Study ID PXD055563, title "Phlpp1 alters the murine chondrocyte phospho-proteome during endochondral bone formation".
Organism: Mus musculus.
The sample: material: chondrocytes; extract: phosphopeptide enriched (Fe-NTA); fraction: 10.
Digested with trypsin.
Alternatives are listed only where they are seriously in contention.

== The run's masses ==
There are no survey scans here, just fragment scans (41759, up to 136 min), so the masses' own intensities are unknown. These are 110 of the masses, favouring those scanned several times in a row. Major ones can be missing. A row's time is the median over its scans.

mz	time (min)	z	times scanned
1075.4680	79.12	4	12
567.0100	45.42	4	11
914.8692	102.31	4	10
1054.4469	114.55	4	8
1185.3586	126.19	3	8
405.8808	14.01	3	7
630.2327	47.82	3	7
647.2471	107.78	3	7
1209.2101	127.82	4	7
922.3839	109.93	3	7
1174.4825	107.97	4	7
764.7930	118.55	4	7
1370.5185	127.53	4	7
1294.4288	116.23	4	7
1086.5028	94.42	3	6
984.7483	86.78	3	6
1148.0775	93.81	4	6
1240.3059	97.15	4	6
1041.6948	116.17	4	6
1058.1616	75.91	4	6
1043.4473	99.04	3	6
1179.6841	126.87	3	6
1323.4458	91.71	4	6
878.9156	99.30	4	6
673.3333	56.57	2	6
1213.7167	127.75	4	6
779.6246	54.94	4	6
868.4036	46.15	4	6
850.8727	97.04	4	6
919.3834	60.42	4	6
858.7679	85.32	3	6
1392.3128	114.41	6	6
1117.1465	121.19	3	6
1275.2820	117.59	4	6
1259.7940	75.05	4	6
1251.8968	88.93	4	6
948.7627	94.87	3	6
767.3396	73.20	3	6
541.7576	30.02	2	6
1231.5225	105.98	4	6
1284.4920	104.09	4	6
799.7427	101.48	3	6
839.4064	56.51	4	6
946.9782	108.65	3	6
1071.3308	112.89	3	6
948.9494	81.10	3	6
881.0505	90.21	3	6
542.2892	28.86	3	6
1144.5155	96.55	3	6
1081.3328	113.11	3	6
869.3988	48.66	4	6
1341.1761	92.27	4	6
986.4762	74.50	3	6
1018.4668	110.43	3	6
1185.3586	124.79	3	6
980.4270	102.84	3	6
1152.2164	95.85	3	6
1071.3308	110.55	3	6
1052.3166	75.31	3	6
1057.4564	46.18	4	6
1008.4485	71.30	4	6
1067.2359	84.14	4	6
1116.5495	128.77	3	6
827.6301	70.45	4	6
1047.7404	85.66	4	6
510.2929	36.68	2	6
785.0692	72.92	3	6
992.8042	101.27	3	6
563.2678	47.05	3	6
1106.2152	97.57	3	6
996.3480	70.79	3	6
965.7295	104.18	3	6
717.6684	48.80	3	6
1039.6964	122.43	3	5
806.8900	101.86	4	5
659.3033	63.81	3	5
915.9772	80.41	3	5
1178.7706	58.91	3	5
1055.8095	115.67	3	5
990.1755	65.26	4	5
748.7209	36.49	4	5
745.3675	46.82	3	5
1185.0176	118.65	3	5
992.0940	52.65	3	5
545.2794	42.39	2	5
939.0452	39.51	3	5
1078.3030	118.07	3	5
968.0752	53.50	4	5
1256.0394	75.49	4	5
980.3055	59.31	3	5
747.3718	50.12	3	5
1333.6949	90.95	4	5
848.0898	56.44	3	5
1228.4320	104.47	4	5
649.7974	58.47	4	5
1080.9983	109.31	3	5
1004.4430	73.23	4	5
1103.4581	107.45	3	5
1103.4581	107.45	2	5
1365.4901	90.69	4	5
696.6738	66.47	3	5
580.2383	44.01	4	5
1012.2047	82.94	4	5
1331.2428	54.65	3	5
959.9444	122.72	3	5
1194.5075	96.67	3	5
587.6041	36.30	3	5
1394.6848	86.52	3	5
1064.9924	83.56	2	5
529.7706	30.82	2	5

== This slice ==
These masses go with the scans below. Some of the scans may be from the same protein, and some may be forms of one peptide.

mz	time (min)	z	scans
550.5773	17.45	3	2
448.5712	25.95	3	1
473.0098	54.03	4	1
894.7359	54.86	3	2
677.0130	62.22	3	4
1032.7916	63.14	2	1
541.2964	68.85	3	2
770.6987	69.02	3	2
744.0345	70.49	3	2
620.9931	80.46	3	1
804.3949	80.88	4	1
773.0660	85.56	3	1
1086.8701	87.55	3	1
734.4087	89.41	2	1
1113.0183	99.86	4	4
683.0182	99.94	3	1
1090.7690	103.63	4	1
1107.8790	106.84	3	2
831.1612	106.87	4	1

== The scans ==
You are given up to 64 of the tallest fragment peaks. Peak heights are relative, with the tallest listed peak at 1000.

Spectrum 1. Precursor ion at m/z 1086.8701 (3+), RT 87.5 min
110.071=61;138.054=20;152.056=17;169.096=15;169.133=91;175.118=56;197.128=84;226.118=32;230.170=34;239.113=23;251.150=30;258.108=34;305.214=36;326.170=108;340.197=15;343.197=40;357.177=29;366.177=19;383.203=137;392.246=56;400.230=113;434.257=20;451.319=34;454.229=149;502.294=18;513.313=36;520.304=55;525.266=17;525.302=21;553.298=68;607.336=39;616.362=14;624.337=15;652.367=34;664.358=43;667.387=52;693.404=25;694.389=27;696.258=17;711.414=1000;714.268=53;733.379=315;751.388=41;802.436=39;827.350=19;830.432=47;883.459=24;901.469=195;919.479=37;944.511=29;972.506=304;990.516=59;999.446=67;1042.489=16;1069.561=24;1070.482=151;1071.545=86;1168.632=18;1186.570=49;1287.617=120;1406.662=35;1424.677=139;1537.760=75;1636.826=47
Ion assignments: 711.41 (y6), 733.38 (b5-98), 972.51 (b8-98), 901.47 (b7-98), 1070.48 (b8), 454.23 (int PVEQ), 1424.68 (y13), 383.20 (y3-17), 1287.62 (y12), 400.23 (y3), 326.17 (int PVE), 169.13 (int PV-28), 1071.55 (y10), 197.13 (int PV), 1537.76 (y14), 553.30 (int PVEQV), 999.45 (b7), 110.07 (imm. H), 392.25 (b1), 175.12 (y1), 520.30 (b2), 1186.57 (y11), 1636.83 (y15), 830.43 (b6-98), 664.36 (b4), 607.34 (b3), 513.31 (y4), 305.21 (intact tag), 1406.66 (y13-18), 652.37 (int PVEQVV), 258.11 (int EQ), 226.12 (int PQ), 251.15 (int IH), 357.18 (int VEQ), 694.39 (y6-17), 693.40 (y6-18), 1069.56 (b9-98), 883.46 (y8), 239.11 (int HT), 1168.63 (b10-98), 502.29 (b2-18), 1042.49 (a8), 169.10 (int PA)
Proposed sequence: (+304.21)-SQSGS(+79.97)PAAPVEQVVIHTDTSGDPTLPQR
Est. probability: 0.99
Source protein: Mediator of DNA damage checkpoint protein 1 (Mdc1, Q5PSV9)

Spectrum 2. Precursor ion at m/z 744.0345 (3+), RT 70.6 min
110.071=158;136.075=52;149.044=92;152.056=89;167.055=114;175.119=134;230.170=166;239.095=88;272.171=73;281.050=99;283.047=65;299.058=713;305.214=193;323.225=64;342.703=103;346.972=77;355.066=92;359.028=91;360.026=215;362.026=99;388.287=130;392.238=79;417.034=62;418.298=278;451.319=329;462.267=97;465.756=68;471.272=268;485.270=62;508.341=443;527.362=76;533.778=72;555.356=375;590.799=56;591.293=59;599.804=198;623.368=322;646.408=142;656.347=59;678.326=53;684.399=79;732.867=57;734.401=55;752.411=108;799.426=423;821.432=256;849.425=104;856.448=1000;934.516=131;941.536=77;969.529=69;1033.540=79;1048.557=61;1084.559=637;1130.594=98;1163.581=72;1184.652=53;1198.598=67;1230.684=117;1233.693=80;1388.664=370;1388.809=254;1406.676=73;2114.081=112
Ion assignments: 856.45 (b5), 1084.56 (b7), 508.34 (y2), 799.43 (b4), 555.36 (b2), 451.32 (y1), 623.37 (y3), 418.30 (b1), 821.43 (y5-98), 599.80 (b8^2), 305.21 (intact tag), 110.07 (imm. H), 934.52 (y6-98), 752.41 (y4), 342.70 (b3^2), 684.40 (b3), 941.54 (a6), 527.36 (a2), 533.78 (b7-18^2), 1163.58 (y8-98), 969.53 (b6), 1198.60 (b8), 485.27 (b6^2), 1048.56 (y7-98), 656.35 (b9^2), 591.29 (b8-17^2), 590.80 (b8-18^2), 734.40 (y4-18)
Proposed sequence: (+304.21)-LHEDGIDNLS(+79.97)EDGK(+304.21)
Est. probability: 0.99
Source protein: tRNA pseudouridine synthase Pus10 (Pus10, Q9D3U0)

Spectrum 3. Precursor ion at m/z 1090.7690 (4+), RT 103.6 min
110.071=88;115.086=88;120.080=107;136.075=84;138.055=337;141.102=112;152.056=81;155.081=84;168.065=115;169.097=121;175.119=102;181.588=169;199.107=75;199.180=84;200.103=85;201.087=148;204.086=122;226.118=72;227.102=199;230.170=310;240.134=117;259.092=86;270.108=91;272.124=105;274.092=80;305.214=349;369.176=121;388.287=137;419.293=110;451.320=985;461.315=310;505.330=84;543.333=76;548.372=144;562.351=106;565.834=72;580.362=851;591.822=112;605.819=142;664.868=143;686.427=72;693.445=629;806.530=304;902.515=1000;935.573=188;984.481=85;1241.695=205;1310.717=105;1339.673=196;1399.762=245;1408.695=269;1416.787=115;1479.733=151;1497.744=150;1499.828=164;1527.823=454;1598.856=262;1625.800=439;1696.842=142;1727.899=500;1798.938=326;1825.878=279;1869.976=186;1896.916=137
Ion assignments: 902.52 (b5-18), 451.32 (y1), 580.36 (y2), 693.45 (y3), 1625.80 (b11), 305.21 (intact tag), 461.32 (b1), 806.53 (y4), 1825.88 (b13), 1241.70 (b8-18), 935.57 (y5), 1479.73 (b10-18), 1497.74 (b10), 201.09 (int AE), 664.87 (b9-18^2), 1696.84 (b12), 1896.92 (b14), 169.10 (int PA), 369.18 (int PAAE), 240.13 (int PAA), 141.10 (int PA-28), 120.08 (imm. F), 562.35 (y2-18), 272.12 (int AEA), 270.11 (int DGP), 259.09 (int EE), 200.10 (int QA), 984.48 (b15^2), 155.08 (int GP), 565.83 (b7^2), 226.12 (int PQ), 686.43 (b3)
Proposed sequence: (+304.21)-RPQFSPIESC(+47.98)QAEAAAASNGTGDEEDDGPAAELLEK(+304.21)
Est. probability: 0.35
Source protein: HEAT repeat-containing protein 3 (Heatr3, Q8BQM4), if the peptide is right

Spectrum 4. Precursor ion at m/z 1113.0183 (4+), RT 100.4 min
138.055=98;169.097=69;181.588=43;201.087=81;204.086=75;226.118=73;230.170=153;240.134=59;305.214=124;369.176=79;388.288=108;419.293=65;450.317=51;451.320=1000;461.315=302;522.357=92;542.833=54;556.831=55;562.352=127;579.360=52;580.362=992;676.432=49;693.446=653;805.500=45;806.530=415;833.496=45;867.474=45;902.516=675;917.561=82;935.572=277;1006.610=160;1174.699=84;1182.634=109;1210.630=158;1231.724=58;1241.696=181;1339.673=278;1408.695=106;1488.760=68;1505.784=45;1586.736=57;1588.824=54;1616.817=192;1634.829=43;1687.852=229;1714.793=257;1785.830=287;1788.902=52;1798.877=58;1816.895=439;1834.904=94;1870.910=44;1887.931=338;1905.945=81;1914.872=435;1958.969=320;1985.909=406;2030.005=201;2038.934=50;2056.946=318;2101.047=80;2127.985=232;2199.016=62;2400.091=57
Ion assignments: 451.32 (y1), 580.36 (y2), 902.52 (b5-98), 693.45 (y3), 1816.90 (b13-98), 1914.87 (b13), 806.53 (y4), 1985.91 (b14), 1887.93 (b14-98), 1958.97 (b15-98), 2056.95 (b15), 461.32 (b1), 1785.83 (b12), 1339.67 (b8), 935.57 (y5), 1714.79 (b11), 2127.99 (b16), 1687.85 (b12-98), 2030.01 (b16-98), 1616.82 (b11-98), 1241.70 (b8-98), 1006.61 (y6), 1210.63 (b7), 562.35 (y2-18), 305.21 (intact tag), 1182.63 (a7), 1408.70 (b9-18), 1174.70 (y8), 917.56 (y5-18), 201.09 (int AE), 2101.05 (b17-98), 369.18 (int PAAE), 226.12 (int PQ), 169.10 (int PA), 1488.76 (b10-98), 2199.02 (b17), 240.13 (int PAA), 1231.72 (y9), 1586.74 (b10), 2400.09 (b19), 556.83 (b7-98^2), 2038.93 (b15-18), 805.50 (a4), 833.50 (b4)
Proposed sequence: (+304.21)-RPQFS(+79.97)PIESC(+57.02)QAEAAAASNGTGDEEDDGPAAELLEK(+304.21)
Est. probability: 0.99
Source protein: HEAT repeat-containing protein 3 (Heatr3, Q8BQM4)

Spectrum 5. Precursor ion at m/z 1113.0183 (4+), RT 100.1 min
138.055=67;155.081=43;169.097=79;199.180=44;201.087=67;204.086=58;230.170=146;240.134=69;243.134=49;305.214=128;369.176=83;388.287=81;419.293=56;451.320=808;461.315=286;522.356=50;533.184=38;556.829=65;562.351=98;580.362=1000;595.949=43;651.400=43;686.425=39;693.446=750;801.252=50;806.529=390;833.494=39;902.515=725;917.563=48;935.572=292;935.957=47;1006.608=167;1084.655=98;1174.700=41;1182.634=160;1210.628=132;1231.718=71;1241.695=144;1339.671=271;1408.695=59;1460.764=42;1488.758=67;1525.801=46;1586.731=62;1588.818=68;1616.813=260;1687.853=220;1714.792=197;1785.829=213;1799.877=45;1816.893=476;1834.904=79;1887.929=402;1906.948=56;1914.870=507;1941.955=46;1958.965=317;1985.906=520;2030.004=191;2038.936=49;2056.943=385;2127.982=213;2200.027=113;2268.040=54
Same precursor as scan 4 and at about the same time. The peaks in common include scan 4's y1, y2, y3, y4, y5, y6, y8 and y9.
Ion assignments: 580.36 (y2), 451.32 (y1), 693.45 (y3), 902.52 (b5-98), 1985.91 (b14), 1914.87 (b13), 1816.89 (b13-98), 1887.93 (b14-98), 806.53 (y4), 2056.94 (b15), 1958.97 (b15-98), 935.57 (y5), 461.32 (b1), 1339.67 (b8), 1616.81 (b11-98), 1687.85 (b12-98), 1785.83 (b12), 2127.98 (b16), 1714.79 (b11), 2030.00 (b16-98), 1006.61 (y6), 1182.63 (a7), 1241.70 (b8-98), 1210.63 (b7), 305.21 (intact tag), 562.35 (y2-18), 369.18 (int PAAE), 169.10 (int PA), 1231.72 (y9), 240.13 (int PAA), 201.09 (int AE), 1488.76 (b10-98), 556.83 (b7-98^2), 1586.73 (b10), 1408.70 (b9-18), 2268.04 (b18-18), 2038.94 (b15-18), 243.13 (int IE), 917.56 (y5-18), 155.08 (int GP), 1174.70 (y8), 833.49 (b4), 686.43 (b3)
Proposed sequence: (+304.21)-RPQFS(+79.97)PIESC(+57.02)QAEAAAASNGTGDEEDDGPAAELLEK(+304.21)
Est. probability: 0.99
Source protein: HEAT repeat-containing protein 3 (Heatr3, Q8BQM4)

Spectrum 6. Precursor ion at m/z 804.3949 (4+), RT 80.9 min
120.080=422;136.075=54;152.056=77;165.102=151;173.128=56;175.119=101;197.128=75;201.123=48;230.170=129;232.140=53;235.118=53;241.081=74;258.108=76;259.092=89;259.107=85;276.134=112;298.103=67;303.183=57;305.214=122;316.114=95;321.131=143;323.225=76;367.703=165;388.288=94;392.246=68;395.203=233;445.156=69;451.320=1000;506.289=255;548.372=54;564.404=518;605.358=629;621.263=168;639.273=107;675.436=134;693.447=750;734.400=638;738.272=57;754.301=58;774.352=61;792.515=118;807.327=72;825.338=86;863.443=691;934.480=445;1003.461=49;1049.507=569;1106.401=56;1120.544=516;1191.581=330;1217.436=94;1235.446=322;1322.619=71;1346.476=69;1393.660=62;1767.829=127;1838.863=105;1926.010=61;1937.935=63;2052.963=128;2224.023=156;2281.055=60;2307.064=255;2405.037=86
Ion assignments: 451.32 (y1), 693.45 (y3), 863.44 (b5), 734.40 (b4), 605.36 (b3), 1049.51 (b7), 564.40 (y2), 1120.54 (b8), 934.48 (b6), 1191.58 (b9), 506.29 (b2), 2224.02 (b20-98), 675.44 (y3-18), 2052.96 (b18-98), 1767.83 (b15-98), 305.21 (intact tag), 792.52 (y4), 1838.86 (b16-98), 316.11 (int EAD), 259.09 (int EE), 2405.04 (b21-18), 258.11 (int ADA), 241.08 (int EE-18), 1322.62 (b10), 445.16 (int EEAD), 392.25 (b1), 298.10 (int EAD-18), 1937.94 (b17-98), 1393.66 (b11), 1926.01 (y16-98), 173.13 (int TV-28), 235.12 (int PH), 201.12 (int TV)
Proposed sequence: (+304.21)-SNVEEADAAMAAS(+79.97)PHAVDGNTVELK(+304.21)
Est. probability: 0.95
Source protein: Heterogeneous nuclear ribonucleoprotein A0 (Hnrnpa0, Q9CX86)

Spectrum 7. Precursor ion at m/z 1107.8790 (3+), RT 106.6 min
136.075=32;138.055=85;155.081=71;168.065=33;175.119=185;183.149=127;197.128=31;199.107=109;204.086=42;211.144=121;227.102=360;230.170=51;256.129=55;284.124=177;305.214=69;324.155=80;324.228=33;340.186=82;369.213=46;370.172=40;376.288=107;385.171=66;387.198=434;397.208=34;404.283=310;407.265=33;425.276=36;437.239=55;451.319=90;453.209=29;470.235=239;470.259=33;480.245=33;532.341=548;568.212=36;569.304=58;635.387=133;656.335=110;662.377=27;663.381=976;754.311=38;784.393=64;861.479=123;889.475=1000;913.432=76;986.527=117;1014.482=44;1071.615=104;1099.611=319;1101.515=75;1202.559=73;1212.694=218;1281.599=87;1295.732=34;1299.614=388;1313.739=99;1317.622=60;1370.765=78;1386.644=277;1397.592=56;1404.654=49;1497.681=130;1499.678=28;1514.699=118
Ion assignments: 889.48 (b5), 663.38 (b3), 532.34 (b2), 387.20 (y3), 1299.61 (y12-98), 227.10 (int PE), 1099.61 (b7), 404.28 (b1), 1386.64 (y13-98), 470.24 (y4-98), 1212.69 (b8), 175.12 (y1), 284.12 (int GPE), 635.39 (a3), 183.15 (int PL-28), 861.48 (a5), 211.14 (int PL), 1514.70 (y14-98), 986.53 (b6), 656.34 (y6-98), 199.11 (int PT), 376.29 (a1), 1071.62 (a7), 1313.74 (b9), 1281.60 (y23^2), 340.19 (int EPL), 324.16 (int PEP), 1370.77 (b10), 913.43 (y8-98), 1101.52 (y10-98), 1202.56 (y11-98), 155.08 (int GP), 305.21 (intact tag), 385.17 (int TGPE), 784.39 (y7-98), 569.30 (y5-98), 1397.59 (y12), 437.24 (int PEPL), 256.13 (int TGP), 369.21 (int LTGP), 1014.48 (y9-98), 370.17 (y3-17), 754.31 (y6), 425.28 (int PLLT), 568.21 (y4), 1295.73 (b9-18), 397.21 (int GPEI), 324.23 (int PLL)
Proposed sequence: (+304.21)-VQMPEPLLTGPEIQSPTSTEQSVT(+79.97)PDR
Est. probability: 0.99
Source protein: Mediator of DNA damage checkpoint protein 1 (Mdc1, Q5PSV9)

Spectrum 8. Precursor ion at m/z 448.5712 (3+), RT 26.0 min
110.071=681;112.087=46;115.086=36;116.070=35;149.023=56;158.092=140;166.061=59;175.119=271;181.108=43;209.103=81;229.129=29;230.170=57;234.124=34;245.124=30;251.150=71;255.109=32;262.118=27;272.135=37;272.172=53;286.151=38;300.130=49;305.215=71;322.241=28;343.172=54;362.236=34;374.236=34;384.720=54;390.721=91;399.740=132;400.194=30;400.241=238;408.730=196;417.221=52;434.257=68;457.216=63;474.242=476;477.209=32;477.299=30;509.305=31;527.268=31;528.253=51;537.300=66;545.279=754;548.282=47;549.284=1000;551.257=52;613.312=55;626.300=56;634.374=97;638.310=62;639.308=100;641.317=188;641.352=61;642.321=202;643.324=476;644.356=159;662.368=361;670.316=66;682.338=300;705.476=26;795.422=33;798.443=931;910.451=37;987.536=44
Ion assignments: 549.28 (b2), 545.28 (y7), 110.07 (imm. H), 474.24 (y6), 662.37 (b3), 682.34 (y8), 175.12 (y1), 644.36 (b3-18), 158.09 (y1-17), 634.37 (a3), 209.10 (int HA), 251.15 (int IH), 305.22 (intact tag), 434.26 (b1), 457.22 (y6-17), 343.17 (y4-17), 417.22 (y5), 528.25 (y7-17), 112.09 (imm. R-17), 181.11 (int HA-28), 286.15 (y3-17), 910.45 (y10), 795.42 (y9), 400.19 (y5-17), 229.13 (y2-17)
Proposed sequence: (+304.21)-EDIHAGGGGAR
Est. probability: 0.99
Source protein: Heterogeneous nuclear ribonucleoprotein A0 (Hnrnpa0, Q9CX86)

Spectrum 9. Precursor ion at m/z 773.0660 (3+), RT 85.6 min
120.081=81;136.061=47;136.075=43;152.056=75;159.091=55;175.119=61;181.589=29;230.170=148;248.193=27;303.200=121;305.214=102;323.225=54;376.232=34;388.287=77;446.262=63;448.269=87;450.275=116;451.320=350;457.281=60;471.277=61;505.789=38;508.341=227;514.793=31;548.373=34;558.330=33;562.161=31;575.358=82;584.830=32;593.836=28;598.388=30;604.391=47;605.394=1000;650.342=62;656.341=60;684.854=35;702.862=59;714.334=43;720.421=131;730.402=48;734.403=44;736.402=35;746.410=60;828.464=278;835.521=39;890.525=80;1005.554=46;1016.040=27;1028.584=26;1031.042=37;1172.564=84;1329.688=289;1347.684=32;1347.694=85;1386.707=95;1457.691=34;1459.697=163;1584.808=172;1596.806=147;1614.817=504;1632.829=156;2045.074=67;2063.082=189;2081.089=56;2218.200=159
Ion assignments: 605.39 (y3), 1614.82 (b12-98), 451.32 (y1), 1329.69 (b9-98), 828.46 (b5-98), 508.34 (y2), 720.42 (y4), 303.20 (y3^2), 305.21 (intact tag), 1386.71 (b10-98), 575.36 (b2), 890.53 (y6), 471.28 (b6-98^2), 159.09 (imm. W), 1005.55 (y7), 714.33 (b9^2), 558.33 (b2-17), 514.79 (b7-98^2), 1028.58 (b7-98)
Proposed sequence: (+304.21)-NRPSS(+79.97)ISWDGLDPGK(+304.21)
Est. probability: 0.70
Lower-ranked matches: (+304.21)-NRPS(+79.97)SISWDGLDPGK(+304.21) (0.25)
Source protein: Phosphatidylethanolamine-binding protein 1 (Pebp1, P70296)

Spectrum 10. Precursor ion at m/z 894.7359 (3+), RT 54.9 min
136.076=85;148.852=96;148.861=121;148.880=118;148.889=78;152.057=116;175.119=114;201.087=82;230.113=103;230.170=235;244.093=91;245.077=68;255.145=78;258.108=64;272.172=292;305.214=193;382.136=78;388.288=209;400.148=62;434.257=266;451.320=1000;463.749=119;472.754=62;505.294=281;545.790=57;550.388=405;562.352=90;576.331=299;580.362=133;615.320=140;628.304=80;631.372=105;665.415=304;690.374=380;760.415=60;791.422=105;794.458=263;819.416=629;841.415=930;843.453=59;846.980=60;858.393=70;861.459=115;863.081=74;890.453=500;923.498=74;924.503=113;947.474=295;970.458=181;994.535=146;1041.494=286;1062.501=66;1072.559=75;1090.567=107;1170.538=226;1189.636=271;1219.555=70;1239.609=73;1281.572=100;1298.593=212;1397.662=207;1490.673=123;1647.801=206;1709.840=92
Ion assignments: 451.32 (y1), 819.42 (b5), 890.45 (b6), 550.39 (y2), 690.37 (b4), 665.42 (y3), 576.33 (b3), 947.47 (b7), 505.29 (b2), 434.26 (b1), 794.46 (y4), 305.21 (intact tag), 994.54 (y6), 791.42 (a5), 244.09 (int NE), 201.09 (int EA), 923.50 (y5), 245.08 (int DE), 1062.50 (b8), 258.11 (int EAG)
Proposed sequence: (+304.21)-EAANEAGDS(+79.97)SQDEAEEDVK(+304.21)
Est. probability: 0.55
Lower-ranked matches: (+304.21)-EAANEAGDSS(+79.97)QDEAEEDVK(+304.21) (0.45)
Source protein: DNA-directed RNA polymerase III subunit RPC5 (Polr3e, Q9CZT4)

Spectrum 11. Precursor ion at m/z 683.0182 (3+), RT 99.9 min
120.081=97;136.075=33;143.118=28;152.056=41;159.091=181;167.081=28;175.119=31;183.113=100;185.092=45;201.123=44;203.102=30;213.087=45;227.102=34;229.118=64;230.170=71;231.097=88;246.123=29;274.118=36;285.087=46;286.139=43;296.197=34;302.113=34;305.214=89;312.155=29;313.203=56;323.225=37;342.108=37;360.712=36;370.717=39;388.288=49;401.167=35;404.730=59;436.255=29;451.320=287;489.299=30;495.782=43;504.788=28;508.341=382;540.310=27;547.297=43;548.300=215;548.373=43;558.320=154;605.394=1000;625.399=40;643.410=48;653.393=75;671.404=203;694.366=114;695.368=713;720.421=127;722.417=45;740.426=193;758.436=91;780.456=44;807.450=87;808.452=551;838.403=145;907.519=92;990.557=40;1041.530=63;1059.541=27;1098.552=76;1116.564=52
Ion assignments: 605.39 (y3), 508.34 (y2), 451.32 (y1), 671.40 (b4-98), 159.09 (imm. W), 558.32 (b3-98), 838.40 (b5-18), 720.42 (y4), 183.11 (int IS-18), 758.44 (b5-98), 305.21 (intact tag), 229.12 (int LD), 1116.56 (b8-98), 185.09 (int DP-28), 213.09 (int DP), 201.12 (int IS), 286.14 (int DGL), 274.12 (int SW), 360.71 (y4^2), 401.17 (int DGLD), 302.11 (int WD), 489.30 (b2), 246.12 (int SW-28), 1059.54 (b7-98)
Proposed sequence: (+304.21)-PSS(+79.97)ISWDGLDPGK(+304.21)
Est. probability: 0.95
Source protein: Phosphatidylethanolamine-binding protein 1 (Pebp1, P70296)

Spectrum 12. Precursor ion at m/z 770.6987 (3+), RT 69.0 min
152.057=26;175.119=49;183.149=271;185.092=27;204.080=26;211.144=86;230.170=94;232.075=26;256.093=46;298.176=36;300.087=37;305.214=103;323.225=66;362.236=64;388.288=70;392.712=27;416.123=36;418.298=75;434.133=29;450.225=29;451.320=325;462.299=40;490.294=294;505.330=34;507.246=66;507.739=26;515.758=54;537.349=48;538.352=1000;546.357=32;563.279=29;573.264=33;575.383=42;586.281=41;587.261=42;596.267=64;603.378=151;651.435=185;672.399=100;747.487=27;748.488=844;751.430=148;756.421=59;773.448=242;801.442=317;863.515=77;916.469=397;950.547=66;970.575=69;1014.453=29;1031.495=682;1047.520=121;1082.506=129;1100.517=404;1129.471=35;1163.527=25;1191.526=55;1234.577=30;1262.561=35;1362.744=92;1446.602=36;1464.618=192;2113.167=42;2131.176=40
Ion assignments: 538.35 (y2), 748.49 (y4), 1031.50 (b7-98), 916.47 (b6-98), 451.32 (y1), 801.44 (b5-98), 490.29 (b2), 183.15 (int PI-28), 1464.62 (b11-98), 651.44 (y3), 603.38 (b3), 305.21 (intact tag), 672.40 (b4-98), 211.14 (int PI), 863.52 (y5), 950.55 (y6), 362.24 (b1), 1191.53 (b8-98), 575.38 (a3), 462.30 (a2), 298.18 (int PIS), 1262.56 (b9-98), 1129.47 (b7), 434.13 (int DC(+57.02)AS), 1014.45 (b6), 204.08 (int C(+57.02)A-28), 232.08 (int C(+57.02)A)
Proposed sequence: (+304.21)-GQIS(+79.97)EDDC(+57.02)ASDPISK(+304.21)
Est. probability: 0.99
Source protein: Zinc finger protein 131 (Znf131, Q8K3J5)

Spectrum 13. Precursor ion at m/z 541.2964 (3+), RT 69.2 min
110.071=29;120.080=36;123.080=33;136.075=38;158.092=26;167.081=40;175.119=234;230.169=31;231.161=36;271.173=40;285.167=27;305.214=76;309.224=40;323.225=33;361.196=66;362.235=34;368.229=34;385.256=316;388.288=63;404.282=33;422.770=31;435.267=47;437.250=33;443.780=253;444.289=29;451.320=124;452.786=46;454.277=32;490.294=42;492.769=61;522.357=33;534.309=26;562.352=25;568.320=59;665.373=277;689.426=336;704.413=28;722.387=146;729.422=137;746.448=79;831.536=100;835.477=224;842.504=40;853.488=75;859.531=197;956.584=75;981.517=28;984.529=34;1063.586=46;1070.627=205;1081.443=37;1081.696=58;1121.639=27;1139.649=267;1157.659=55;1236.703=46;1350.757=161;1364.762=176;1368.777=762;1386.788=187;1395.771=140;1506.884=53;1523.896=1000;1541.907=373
Ion assignments: 689.43 (b3), 385.26 (y3), 665.37 (y6-98), 1139.65 (b8-98), 175.12 (y1), 835.48 (y8-98), 1070.63 (b7), 859.53 (b5), 729.42 (b4-17), 831.54 (a5), 746.45 (b4), 305.21 (intact tag), 956.58 (b6), 568.32 (y5-98), 1236.70 (b9-98), 1063.59 (y10-98), 842.50 (b5-17), 271.17 (y2-17), 231.16 (b1^2), 368.23 (y3-17), 454.28 (y4-98), 158.09 (y1-17)
Proposed sequence: (+304.21)-RLDGLPNS(+79.97)PIR
Est. probability: 0.99
Source protein: ATR-interacting protein (Atrip, Q8BMG1)

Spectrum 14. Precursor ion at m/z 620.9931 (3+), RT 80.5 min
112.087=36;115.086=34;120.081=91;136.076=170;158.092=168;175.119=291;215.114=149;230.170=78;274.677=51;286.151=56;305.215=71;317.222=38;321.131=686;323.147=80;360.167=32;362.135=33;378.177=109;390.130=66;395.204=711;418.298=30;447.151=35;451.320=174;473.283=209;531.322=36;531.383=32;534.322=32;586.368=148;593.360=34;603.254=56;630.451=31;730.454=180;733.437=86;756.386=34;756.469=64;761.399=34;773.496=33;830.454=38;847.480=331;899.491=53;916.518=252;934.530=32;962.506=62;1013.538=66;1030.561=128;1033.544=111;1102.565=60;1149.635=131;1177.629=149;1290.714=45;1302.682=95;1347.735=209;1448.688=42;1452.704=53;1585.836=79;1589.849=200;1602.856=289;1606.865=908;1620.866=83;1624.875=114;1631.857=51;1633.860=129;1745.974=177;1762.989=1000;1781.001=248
Ion assignments: 847.48 (y7), 175.12 (y1), 916.52 (b6-98), 1347.74 (b10-98), 473.28 (y4), 730.45 (b4-98), 158.09 (y1-17), 1177.63 (b8-98), 586.37 (y5), 1030.56 (b7-98), 1033.54 (y9), 1302.68 (y12-98), 120.08 (imm. F), 733.44 (y6), 305.22 (intact tag), 962.51 (y8), 1102.57 (y10-98), 286.15 (y2-17), 274.68 (b2^2), 1290.71 (b9-98), 830.45 (y7-17), 531.32 (b2-17), 112.09 (imm. R-17)
Proposed sequence: (+304.21)-RSLS(+79.97)ADNFIGIQR
Est. probability: 0.99
Source protein: Cyclin-Y-like protein 1 (Ccnyl1, D3YUJ3)

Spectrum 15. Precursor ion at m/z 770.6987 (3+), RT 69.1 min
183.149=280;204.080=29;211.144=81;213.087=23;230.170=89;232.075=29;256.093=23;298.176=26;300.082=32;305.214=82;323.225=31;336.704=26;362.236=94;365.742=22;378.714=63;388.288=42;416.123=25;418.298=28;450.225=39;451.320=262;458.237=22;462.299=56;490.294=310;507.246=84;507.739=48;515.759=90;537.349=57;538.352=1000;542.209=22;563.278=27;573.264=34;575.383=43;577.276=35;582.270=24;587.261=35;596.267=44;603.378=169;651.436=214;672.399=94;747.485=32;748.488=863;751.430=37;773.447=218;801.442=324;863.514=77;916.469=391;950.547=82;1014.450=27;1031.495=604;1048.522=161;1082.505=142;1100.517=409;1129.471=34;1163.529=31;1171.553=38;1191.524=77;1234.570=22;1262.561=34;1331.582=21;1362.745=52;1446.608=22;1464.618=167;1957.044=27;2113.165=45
The same precursor as scan 12 and at about the same time. Recurring here: that scan's b6, b7, y1, y2, y3, y4, y5 and y6.
Ion assignments: 538.35 (y2), 748.49 (y4), 1031.50 (b7-98), 916.47 (b6-98), 801.44 (b5-98), 490.29 (b2), 183.15 (int PI-28), 451.32 (y1), 651.44 (y3), 603.38 (b3), 1464.62 (b11-98), 362.24 (b1), 672.40 (b4-98), 950.55 (y6), 305.21 (intact tag), 211.14 (int PI), 863.51 (y5), 1191.52 (b8-98), 462.30 (a2), 575.38 (a3), 1129.47 (b7), 1262.56 (b9-98), 204.08 (int C(+57.02)A-28), 232.08 (int C(+57.02)A), 1014.45 (b6), 298.18 (int PIS), 213.09 (int DP), 365.74 (y4-18^2)
Proposed sequence: (+304.21)-GQIS(+79.97)EDDC(+57.02)ASDPISK(+304.21)
Est. probability: 0.99
Source protein: Zinc finger protein 131 (Znf131, Q8K3J5)

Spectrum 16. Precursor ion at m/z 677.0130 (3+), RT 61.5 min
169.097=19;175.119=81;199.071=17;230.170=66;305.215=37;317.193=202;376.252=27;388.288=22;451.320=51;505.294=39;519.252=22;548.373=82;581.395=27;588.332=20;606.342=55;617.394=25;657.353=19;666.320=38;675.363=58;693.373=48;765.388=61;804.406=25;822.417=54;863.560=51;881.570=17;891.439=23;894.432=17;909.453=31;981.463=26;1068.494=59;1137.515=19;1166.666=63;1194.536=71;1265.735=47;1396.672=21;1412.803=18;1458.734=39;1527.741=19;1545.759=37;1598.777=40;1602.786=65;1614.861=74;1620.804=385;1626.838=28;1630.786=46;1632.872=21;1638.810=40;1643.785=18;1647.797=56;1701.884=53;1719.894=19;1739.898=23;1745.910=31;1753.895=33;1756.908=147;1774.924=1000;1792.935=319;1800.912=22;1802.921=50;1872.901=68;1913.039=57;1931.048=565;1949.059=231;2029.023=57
Ion assignments: 317.19 (y3), 175.12 (y1), 1614.86 (b10-98), 1194.54 (y12-98), 1166.67 (b6-98), 765.39 (y7), 1068.49 (y10), 2029.02 (parent), 863.56 (b3-98), 1265.74 (b7-98), 666.32 (y6), 305.22 (intact tag), 981.46 (y9), 519.25 (y5), 1137.52 (y11-98), 1412.80 (b8-98), 894.43 (y8)
Proposed sequence: (+304.21)-K(+304.21)GS(+79.97)SSEVFSDAAR
Est. probability: 0.70
Lower-ranked matches: (+304.21)-K(+304.21)GSS(+79.97)SEVFSDAAR (0.30)
Source protein: Rho GTPase-activating protein 21 (Arhgap21, Q6DFV3)

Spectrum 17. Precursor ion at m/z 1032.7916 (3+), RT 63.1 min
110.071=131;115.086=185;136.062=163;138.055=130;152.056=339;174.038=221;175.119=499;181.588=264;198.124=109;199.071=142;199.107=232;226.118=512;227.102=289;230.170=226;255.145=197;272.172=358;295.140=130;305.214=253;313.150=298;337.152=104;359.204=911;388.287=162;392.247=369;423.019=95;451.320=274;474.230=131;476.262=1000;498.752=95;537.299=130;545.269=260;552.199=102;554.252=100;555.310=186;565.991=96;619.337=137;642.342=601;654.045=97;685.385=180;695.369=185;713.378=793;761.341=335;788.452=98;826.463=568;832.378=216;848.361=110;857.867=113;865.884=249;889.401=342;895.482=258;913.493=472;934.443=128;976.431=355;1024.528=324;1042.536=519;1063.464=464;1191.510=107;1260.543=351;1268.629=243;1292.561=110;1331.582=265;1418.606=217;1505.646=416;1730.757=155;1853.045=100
Ion assignments: 359.20 (y3), 713.38 (b4), 642.34 (b3), 826.46 (b5), 1042.54 (b7), 226.12 (int PQ), 175.12 (y1), 913.49 (b6), 1063.46 (y11), 1505.65 (y16-98), 392.25 (b1), 272.17 (y2), 976.43 (y10), 1260.54 (y13-98), 889.40 (y9), 761.34 (y7), 1024.53 (b7-18), 313.15 (int PQS), 227.10 (int EP), 1331.58 (y14-98), 545.27 (y5), 895.48 (b6-18), 305.21 (intact tag), 865.88 (y18-98^2), 1268.63 (b9), 199.11 (int EP-28), 1418.61 (y15-98), 832.38 (y8), 255.15 (y2-17), 555.31 (b2), 695.37 (b4-18), 685.39 (a4), 1730.76 (y18-98), 474.23 (y4), 537.30 (b2-18), 295.14 (int PQS-18), 198.12 (int PQ-28)
Proposed sequence: (+304.21)-SYSALSEPEPQSSAS(+79.97)QSSGASEADSPR
Est. probability: 0.95
Source protein: Mediator of DNA damage checkpoint protein 1 (Mdc1, Q5PSV9)

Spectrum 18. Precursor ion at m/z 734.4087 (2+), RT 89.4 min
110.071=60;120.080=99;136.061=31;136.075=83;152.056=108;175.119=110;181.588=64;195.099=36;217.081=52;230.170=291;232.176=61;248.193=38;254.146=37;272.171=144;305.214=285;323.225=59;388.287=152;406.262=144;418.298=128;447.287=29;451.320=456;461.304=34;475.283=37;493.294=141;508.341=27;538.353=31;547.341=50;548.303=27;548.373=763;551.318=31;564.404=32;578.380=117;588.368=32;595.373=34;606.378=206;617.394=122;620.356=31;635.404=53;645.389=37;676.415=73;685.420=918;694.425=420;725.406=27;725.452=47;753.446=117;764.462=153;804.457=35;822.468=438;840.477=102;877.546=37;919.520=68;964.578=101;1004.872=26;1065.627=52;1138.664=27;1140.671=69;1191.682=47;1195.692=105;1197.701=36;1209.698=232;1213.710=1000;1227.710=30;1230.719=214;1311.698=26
Ion assignments: 685.42 (parent-98^2), 548.37 (y2), 451.32 (y1), 822.47 (b5-98), 305.21 (intact tag), 606.38 (b3), 764.46 (y4-98), 406.26 (b1), 493.29 (b2), 617.39 (y3-98), 578.38 (a3), 753.45 (b4), 964.58 (y6-98), 120.08 (imm. F), 919.52 (b6-98), 725.45 (a4), 475.28 (b2-18), 877.55 (y5-98), 588.37 (b3-18), 725.41 (parent-18^2)
Proposed sequence: (+304.21)-TSLFS(+79.97)PK(+304.21)
Est. probability: 0.99
Source protein: Nucleoporin NDC1 (Ndc1, Q8VCB1)

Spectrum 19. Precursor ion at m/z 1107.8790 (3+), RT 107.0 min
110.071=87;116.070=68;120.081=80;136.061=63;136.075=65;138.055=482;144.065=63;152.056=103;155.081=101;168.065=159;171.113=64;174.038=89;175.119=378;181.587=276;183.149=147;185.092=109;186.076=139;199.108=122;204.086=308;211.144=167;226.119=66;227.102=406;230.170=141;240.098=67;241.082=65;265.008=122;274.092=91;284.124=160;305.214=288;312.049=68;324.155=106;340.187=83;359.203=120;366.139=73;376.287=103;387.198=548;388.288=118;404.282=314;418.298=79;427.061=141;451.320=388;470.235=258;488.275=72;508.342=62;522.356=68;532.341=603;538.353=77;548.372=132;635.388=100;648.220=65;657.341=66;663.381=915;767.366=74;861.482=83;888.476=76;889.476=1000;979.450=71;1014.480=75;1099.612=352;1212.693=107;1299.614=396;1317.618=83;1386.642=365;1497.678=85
The same precursor as scan 7 and at about the same time. Shared peaks include scan 7's b1, b2, b3, b5, b7, b8, y1 and y3.
Ion assignments: 889.48 (b5), 663.38 (b3), 532.34 (b2), 387.20 (y3), 227.10 (int PE), 1299.61 (y12-98), 175.12 (y1), 1386.64 (y13-98), 1099.61 (b7), 404.28 (b1), 305.21 (intact tag), 470.24 (y4-98), 211.14 (int PL), 284.12 (int GPE), 183.15 (int PL-28), 199.11 (int PT), 185.09 (int SP), 1212.69 (b8), 324.16 (int PEP), 376.29 (a1), 155.08 (int GP), 635.39 (a3), 861.48 (a5), 340.19 (int EPL), 1014.48 (y9-98), 171.11 (int PT-28)
Proposed sequence: (+304.21)-VQMPEPLLTGPEIQSPTSTEQSVT(+79.97)PDR
Est. probability: 0.85
Source protein: Mediator of DNA damage checkpoint protein 1 (Mdc1, Q5PSV9)

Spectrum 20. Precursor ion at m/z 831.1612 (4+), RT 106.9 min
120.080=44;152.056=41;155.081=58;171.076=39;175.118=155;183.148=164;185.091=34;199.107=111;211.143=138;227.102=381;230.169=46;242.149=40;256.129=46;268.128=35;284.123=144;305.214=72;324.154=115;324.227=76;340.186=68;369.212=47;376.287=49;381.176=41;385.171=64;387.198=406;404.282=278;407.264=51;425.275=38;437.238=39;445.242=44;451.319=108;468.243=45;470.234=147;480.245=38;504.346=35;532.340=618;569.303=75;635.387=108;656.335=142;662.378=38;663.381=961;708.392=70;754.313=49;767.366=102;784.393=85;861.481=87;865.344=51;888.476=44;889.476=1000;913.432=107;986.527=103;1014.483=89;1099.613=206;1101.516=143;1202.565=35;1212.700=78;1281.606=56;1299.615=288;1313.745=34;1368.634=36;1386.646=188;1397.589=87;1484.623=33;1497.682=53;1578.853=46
Same neutral mass as scan 7, at another charge and at about the same time. Shared peaks include that scan's b7, b8, b9, y1, y3, y6, y12 and y23^2.
Ion assignments: 889.48 (b5), 663.38 (b3), 532.34 (b2), 387.20 (y3), 227.10 (int PE), 1299.62 (y12-98), 404.28 (b1), 1099.61 (b7), 1386.65 (y13-98), 183.15 (int PL-28), 175.12 (y1), 470.23 (y4-98), 284.12 (int GPE), 1101.52 (y10-98), 656.34 (y6-98), 211.14 (int PL), 324.15 (int PEP), 199.11 (int PT), 635.39 (a3), 913.43 (y8-98), 986.53 (b6), 1014.48 (y9-98), 861.48 (a5), 1397.59 (y12), 784.39 (y7-98), 1212.70 (b8), 324.23 (int PLL), 569.30 (y5-98), 305.21 (intact tag), 340.19 (int EPL), 385.17 (int TGPE), 155.08 (int GP), 1281.61 (y23^2), 865.34 (y7-17), 754.31 (y6), 376.29 (a1), 369.21 (int LTGP), 1578.85 (b12-18), 256.13 (int TGP), 468.24 (int PEIQ), 242.15 (int IQ), 437.24 (int PEPL), 425.28 (int PLLT), 504.35 (a2), 1202.57 (y11-98), 185.09 (int SP), 1313.75 (b9), 1484.62 (y13)
Proposed sequence: (+304.21)-VQMPEPLLTGPEIQSPTSTEQSVT(+79.97)PDR
Est. probability: 0.99
Source protein: Mediator of DNA damage checkpoint protein 1 (Mdc1, Q5PSV9)

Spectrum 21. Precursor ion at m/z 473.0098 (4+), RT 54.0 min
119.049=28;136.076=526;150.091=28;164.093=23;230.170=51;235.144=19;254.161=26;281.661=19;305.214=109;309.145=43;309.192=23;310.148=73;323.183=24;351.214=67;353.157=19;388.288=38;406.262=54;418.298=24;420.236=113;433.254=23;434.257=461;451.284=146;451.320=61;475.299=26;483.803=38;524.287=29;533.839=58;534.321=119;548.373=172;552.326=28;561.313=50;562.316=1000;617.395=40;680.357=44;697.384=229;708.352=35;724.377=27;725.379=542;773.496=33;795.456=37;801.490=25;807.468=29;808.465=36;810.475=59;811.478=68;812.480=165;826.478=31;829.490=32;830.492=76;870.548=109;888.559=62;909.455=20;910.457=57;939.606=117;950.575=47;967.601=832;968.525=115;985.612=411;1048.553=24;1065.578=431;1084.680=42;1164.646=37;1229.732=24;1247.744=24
Ion assignments: 562.32 (b2), 967.60 (y6-98), 725.38 (b3), 136.08 (imm. Y), 434.26 (b1), 1065.58 (y6), 697.38 (a3), 548.37 (y2), 534.32 (a2), 968.53 (y5), 305.21 (intact tag), 870.55 (y5-98), 351.21 (int PPR), 451.32 (y1), 533.84 (y7-98^2), 406.26 (a1), 617.40 (y3-98), 1164.65 (y7), 708.35 (b3-17), 773.50 (y4-98), 524.29 (y6-18^2), 254.16 (int PR), 1229.73 (y8-98), 1048.55 (y6-17)
Proposed sequence: (+304.21)-EQYVPPRS(+79.97)PK(+304.21)
Est. probability: 0.99
Source protein: La-related protein 4 (Larp4, Q8BWW4)

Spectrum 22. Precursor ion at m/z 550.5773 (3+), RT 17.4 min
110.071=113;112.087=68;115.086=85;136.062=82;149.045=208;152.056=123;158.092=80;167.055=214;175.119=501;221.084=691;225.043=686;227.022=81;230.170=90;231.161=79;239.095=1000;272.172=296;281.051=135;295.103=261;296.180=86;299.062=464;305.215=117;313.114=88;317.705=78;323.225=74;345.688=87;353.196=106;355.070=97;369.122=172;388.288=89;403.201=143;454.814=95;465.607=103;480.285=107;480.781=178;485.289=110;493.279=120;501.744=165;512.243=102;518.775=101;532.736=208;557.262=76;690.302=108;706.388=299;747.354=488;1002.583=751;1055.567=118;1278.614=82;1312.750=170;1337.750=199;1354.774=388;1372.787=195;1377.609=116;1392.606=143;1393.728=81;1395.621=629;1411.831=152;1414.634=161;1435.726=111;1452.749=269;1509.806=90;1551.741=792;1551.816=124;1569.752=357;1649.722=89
Ion assignments: 175.12 (y1), 747.35 (y7), 403.20 (b4-98^2), 305.22 (intact tag), 1377.61 (b10-98), 110.07 (imm. H), 1649.72 (parent), 345.69 (b3-98^2), 158.09 (y1-17), 231.16 (b1^2), 557.26 (b8-98^2), 112.09 (imm. R-17)
Proposed sequence: (+304.21)-RC(+57.02)S(+79.97)DGGGHTYR
Est. probability: 0.90
Source protein: Transcriptional activator GLI3 (Gli3, Q61602)

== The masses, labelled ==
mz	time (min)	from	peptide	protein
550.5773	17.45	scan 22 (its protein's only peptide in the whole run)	(+304.21)-RC(+57.02)S(+79.97)DGGGHTYR	Gli3 (rests on one peptide)
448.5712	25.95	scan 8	(+304.21)-EDIHAGGGGAR	Hnrnpa0
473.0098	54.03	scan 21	(+304.21)-EQYVPPRS(+79.97)PK(+304.21)	Larp4
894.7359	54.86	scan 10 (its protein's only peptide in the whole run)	(+304.21)-EAANEAGDS(+79.97)SQDEAEEDVK(+304.21) (site uncertain)	Polr3e (rests on one peptide)
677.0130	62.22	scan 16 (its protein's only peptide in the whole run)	(+304.21)-K(+304.21)GS(+79.97)SSEVFSDAAR (site uncertain)	Arhgap21 (rests on one peptide)
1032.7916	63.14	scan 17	(+304.21)-SYSALSEPEPQSSAS(+79.97)QSSGASEADSPR	Mdc1
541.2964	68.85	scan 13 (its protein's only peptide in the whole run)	(+304.21)-RLDGLPNS(+79.97)PIR	Atrip (rests on one peptide)
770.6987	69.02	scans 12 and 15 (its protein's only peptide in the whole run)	(+304.21)-GQIS(+79.97)EDDC(+57.02)ASDPISK(+304.21)	Znf131 (rests on one peptide)
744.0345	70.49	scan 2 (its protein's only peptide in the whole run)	(+304.21)-LHEDGIDNLS(+79.97)EDGK(+304.21)	Pus10 (rests on one peptide)
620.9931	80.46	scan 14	(+304.21)-RSLS(+79.97)ADNFIGIQR	Ccnyl1
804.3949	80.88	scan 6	(+304.21)-SNVEEADAAMAAS(+79.97)PHAVDGNTVELK(+304.21)	Hnrnpa0
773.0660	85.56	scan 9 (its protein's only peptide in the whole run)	(+304.21)-NRPSS(+79.97)ISWDGLDPGK(+304.21) (site uncertain)	Pebp1 (rests on one peptide)
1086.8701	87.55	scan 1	(+304.21)-SQSGS(+79.97)PAAPVEQVVIHTDTSGDPTLPQR	Mdc1
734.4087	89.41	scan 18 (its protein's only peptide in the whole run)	(+304.21)-TSLFS(+79.97)PK(+304.21)	Ndc1 (rests on one peptide)
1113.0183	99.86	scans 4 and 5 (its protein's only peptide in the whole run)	(+304.21)-RPQFS(+79.97)PIESC(+57.02)QAEAAAASNGTGDEEDDGPAAELLEK(+304.21)	Heatr3 (rests on one peptide)
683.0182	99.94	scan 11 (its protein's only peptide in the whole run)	(+304.21)-PSS(+79.97)ISWDGLDPGK(+304.21)	Pebp1 (rests on one peptide)
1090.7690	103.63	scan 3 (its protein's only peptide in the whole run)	(+304.21)-RPQFSPIESC(+47.98)QAEAAAASNGTGDEEDDGPAAELLEK(+304.21) (only a guess)	Heatr3, if the peptide is right (rests on one peptide)
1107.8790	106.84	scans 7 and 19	(+304.21)-VQMPEPLLTGPEIQSPTSTEQSVT(+79.97)PDR	Mdc1
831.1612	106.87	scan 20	(+304.21)-VQMPEPLLTGPEIQSPTSTEQSVT(+79.97)PDR	Mdc1

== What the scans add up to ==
- Scans 1, 7, 17, 19 and 20: 3 peptides of Mediator of DNA damage checkpoint protein 1 (Mdc1, Q5PSV9). These scans cover residues 591-618, 1090-1116 and 1419-1445 of its 1707 residues.
- Scans 6 and 8: 2 peptides of Heterogeneous nuclear ribonucleoprotein A0 (Hnrnpa0, Q9CX86). These scans cover residues 56-80 and 177-187 of its 305 residues.
- Scans 9 and 11: 2 peptides of Phosphatidylethanolamine-binding protein 1 (Pebp1, P70296). These scans cover residues 48-62 of its 187 residues.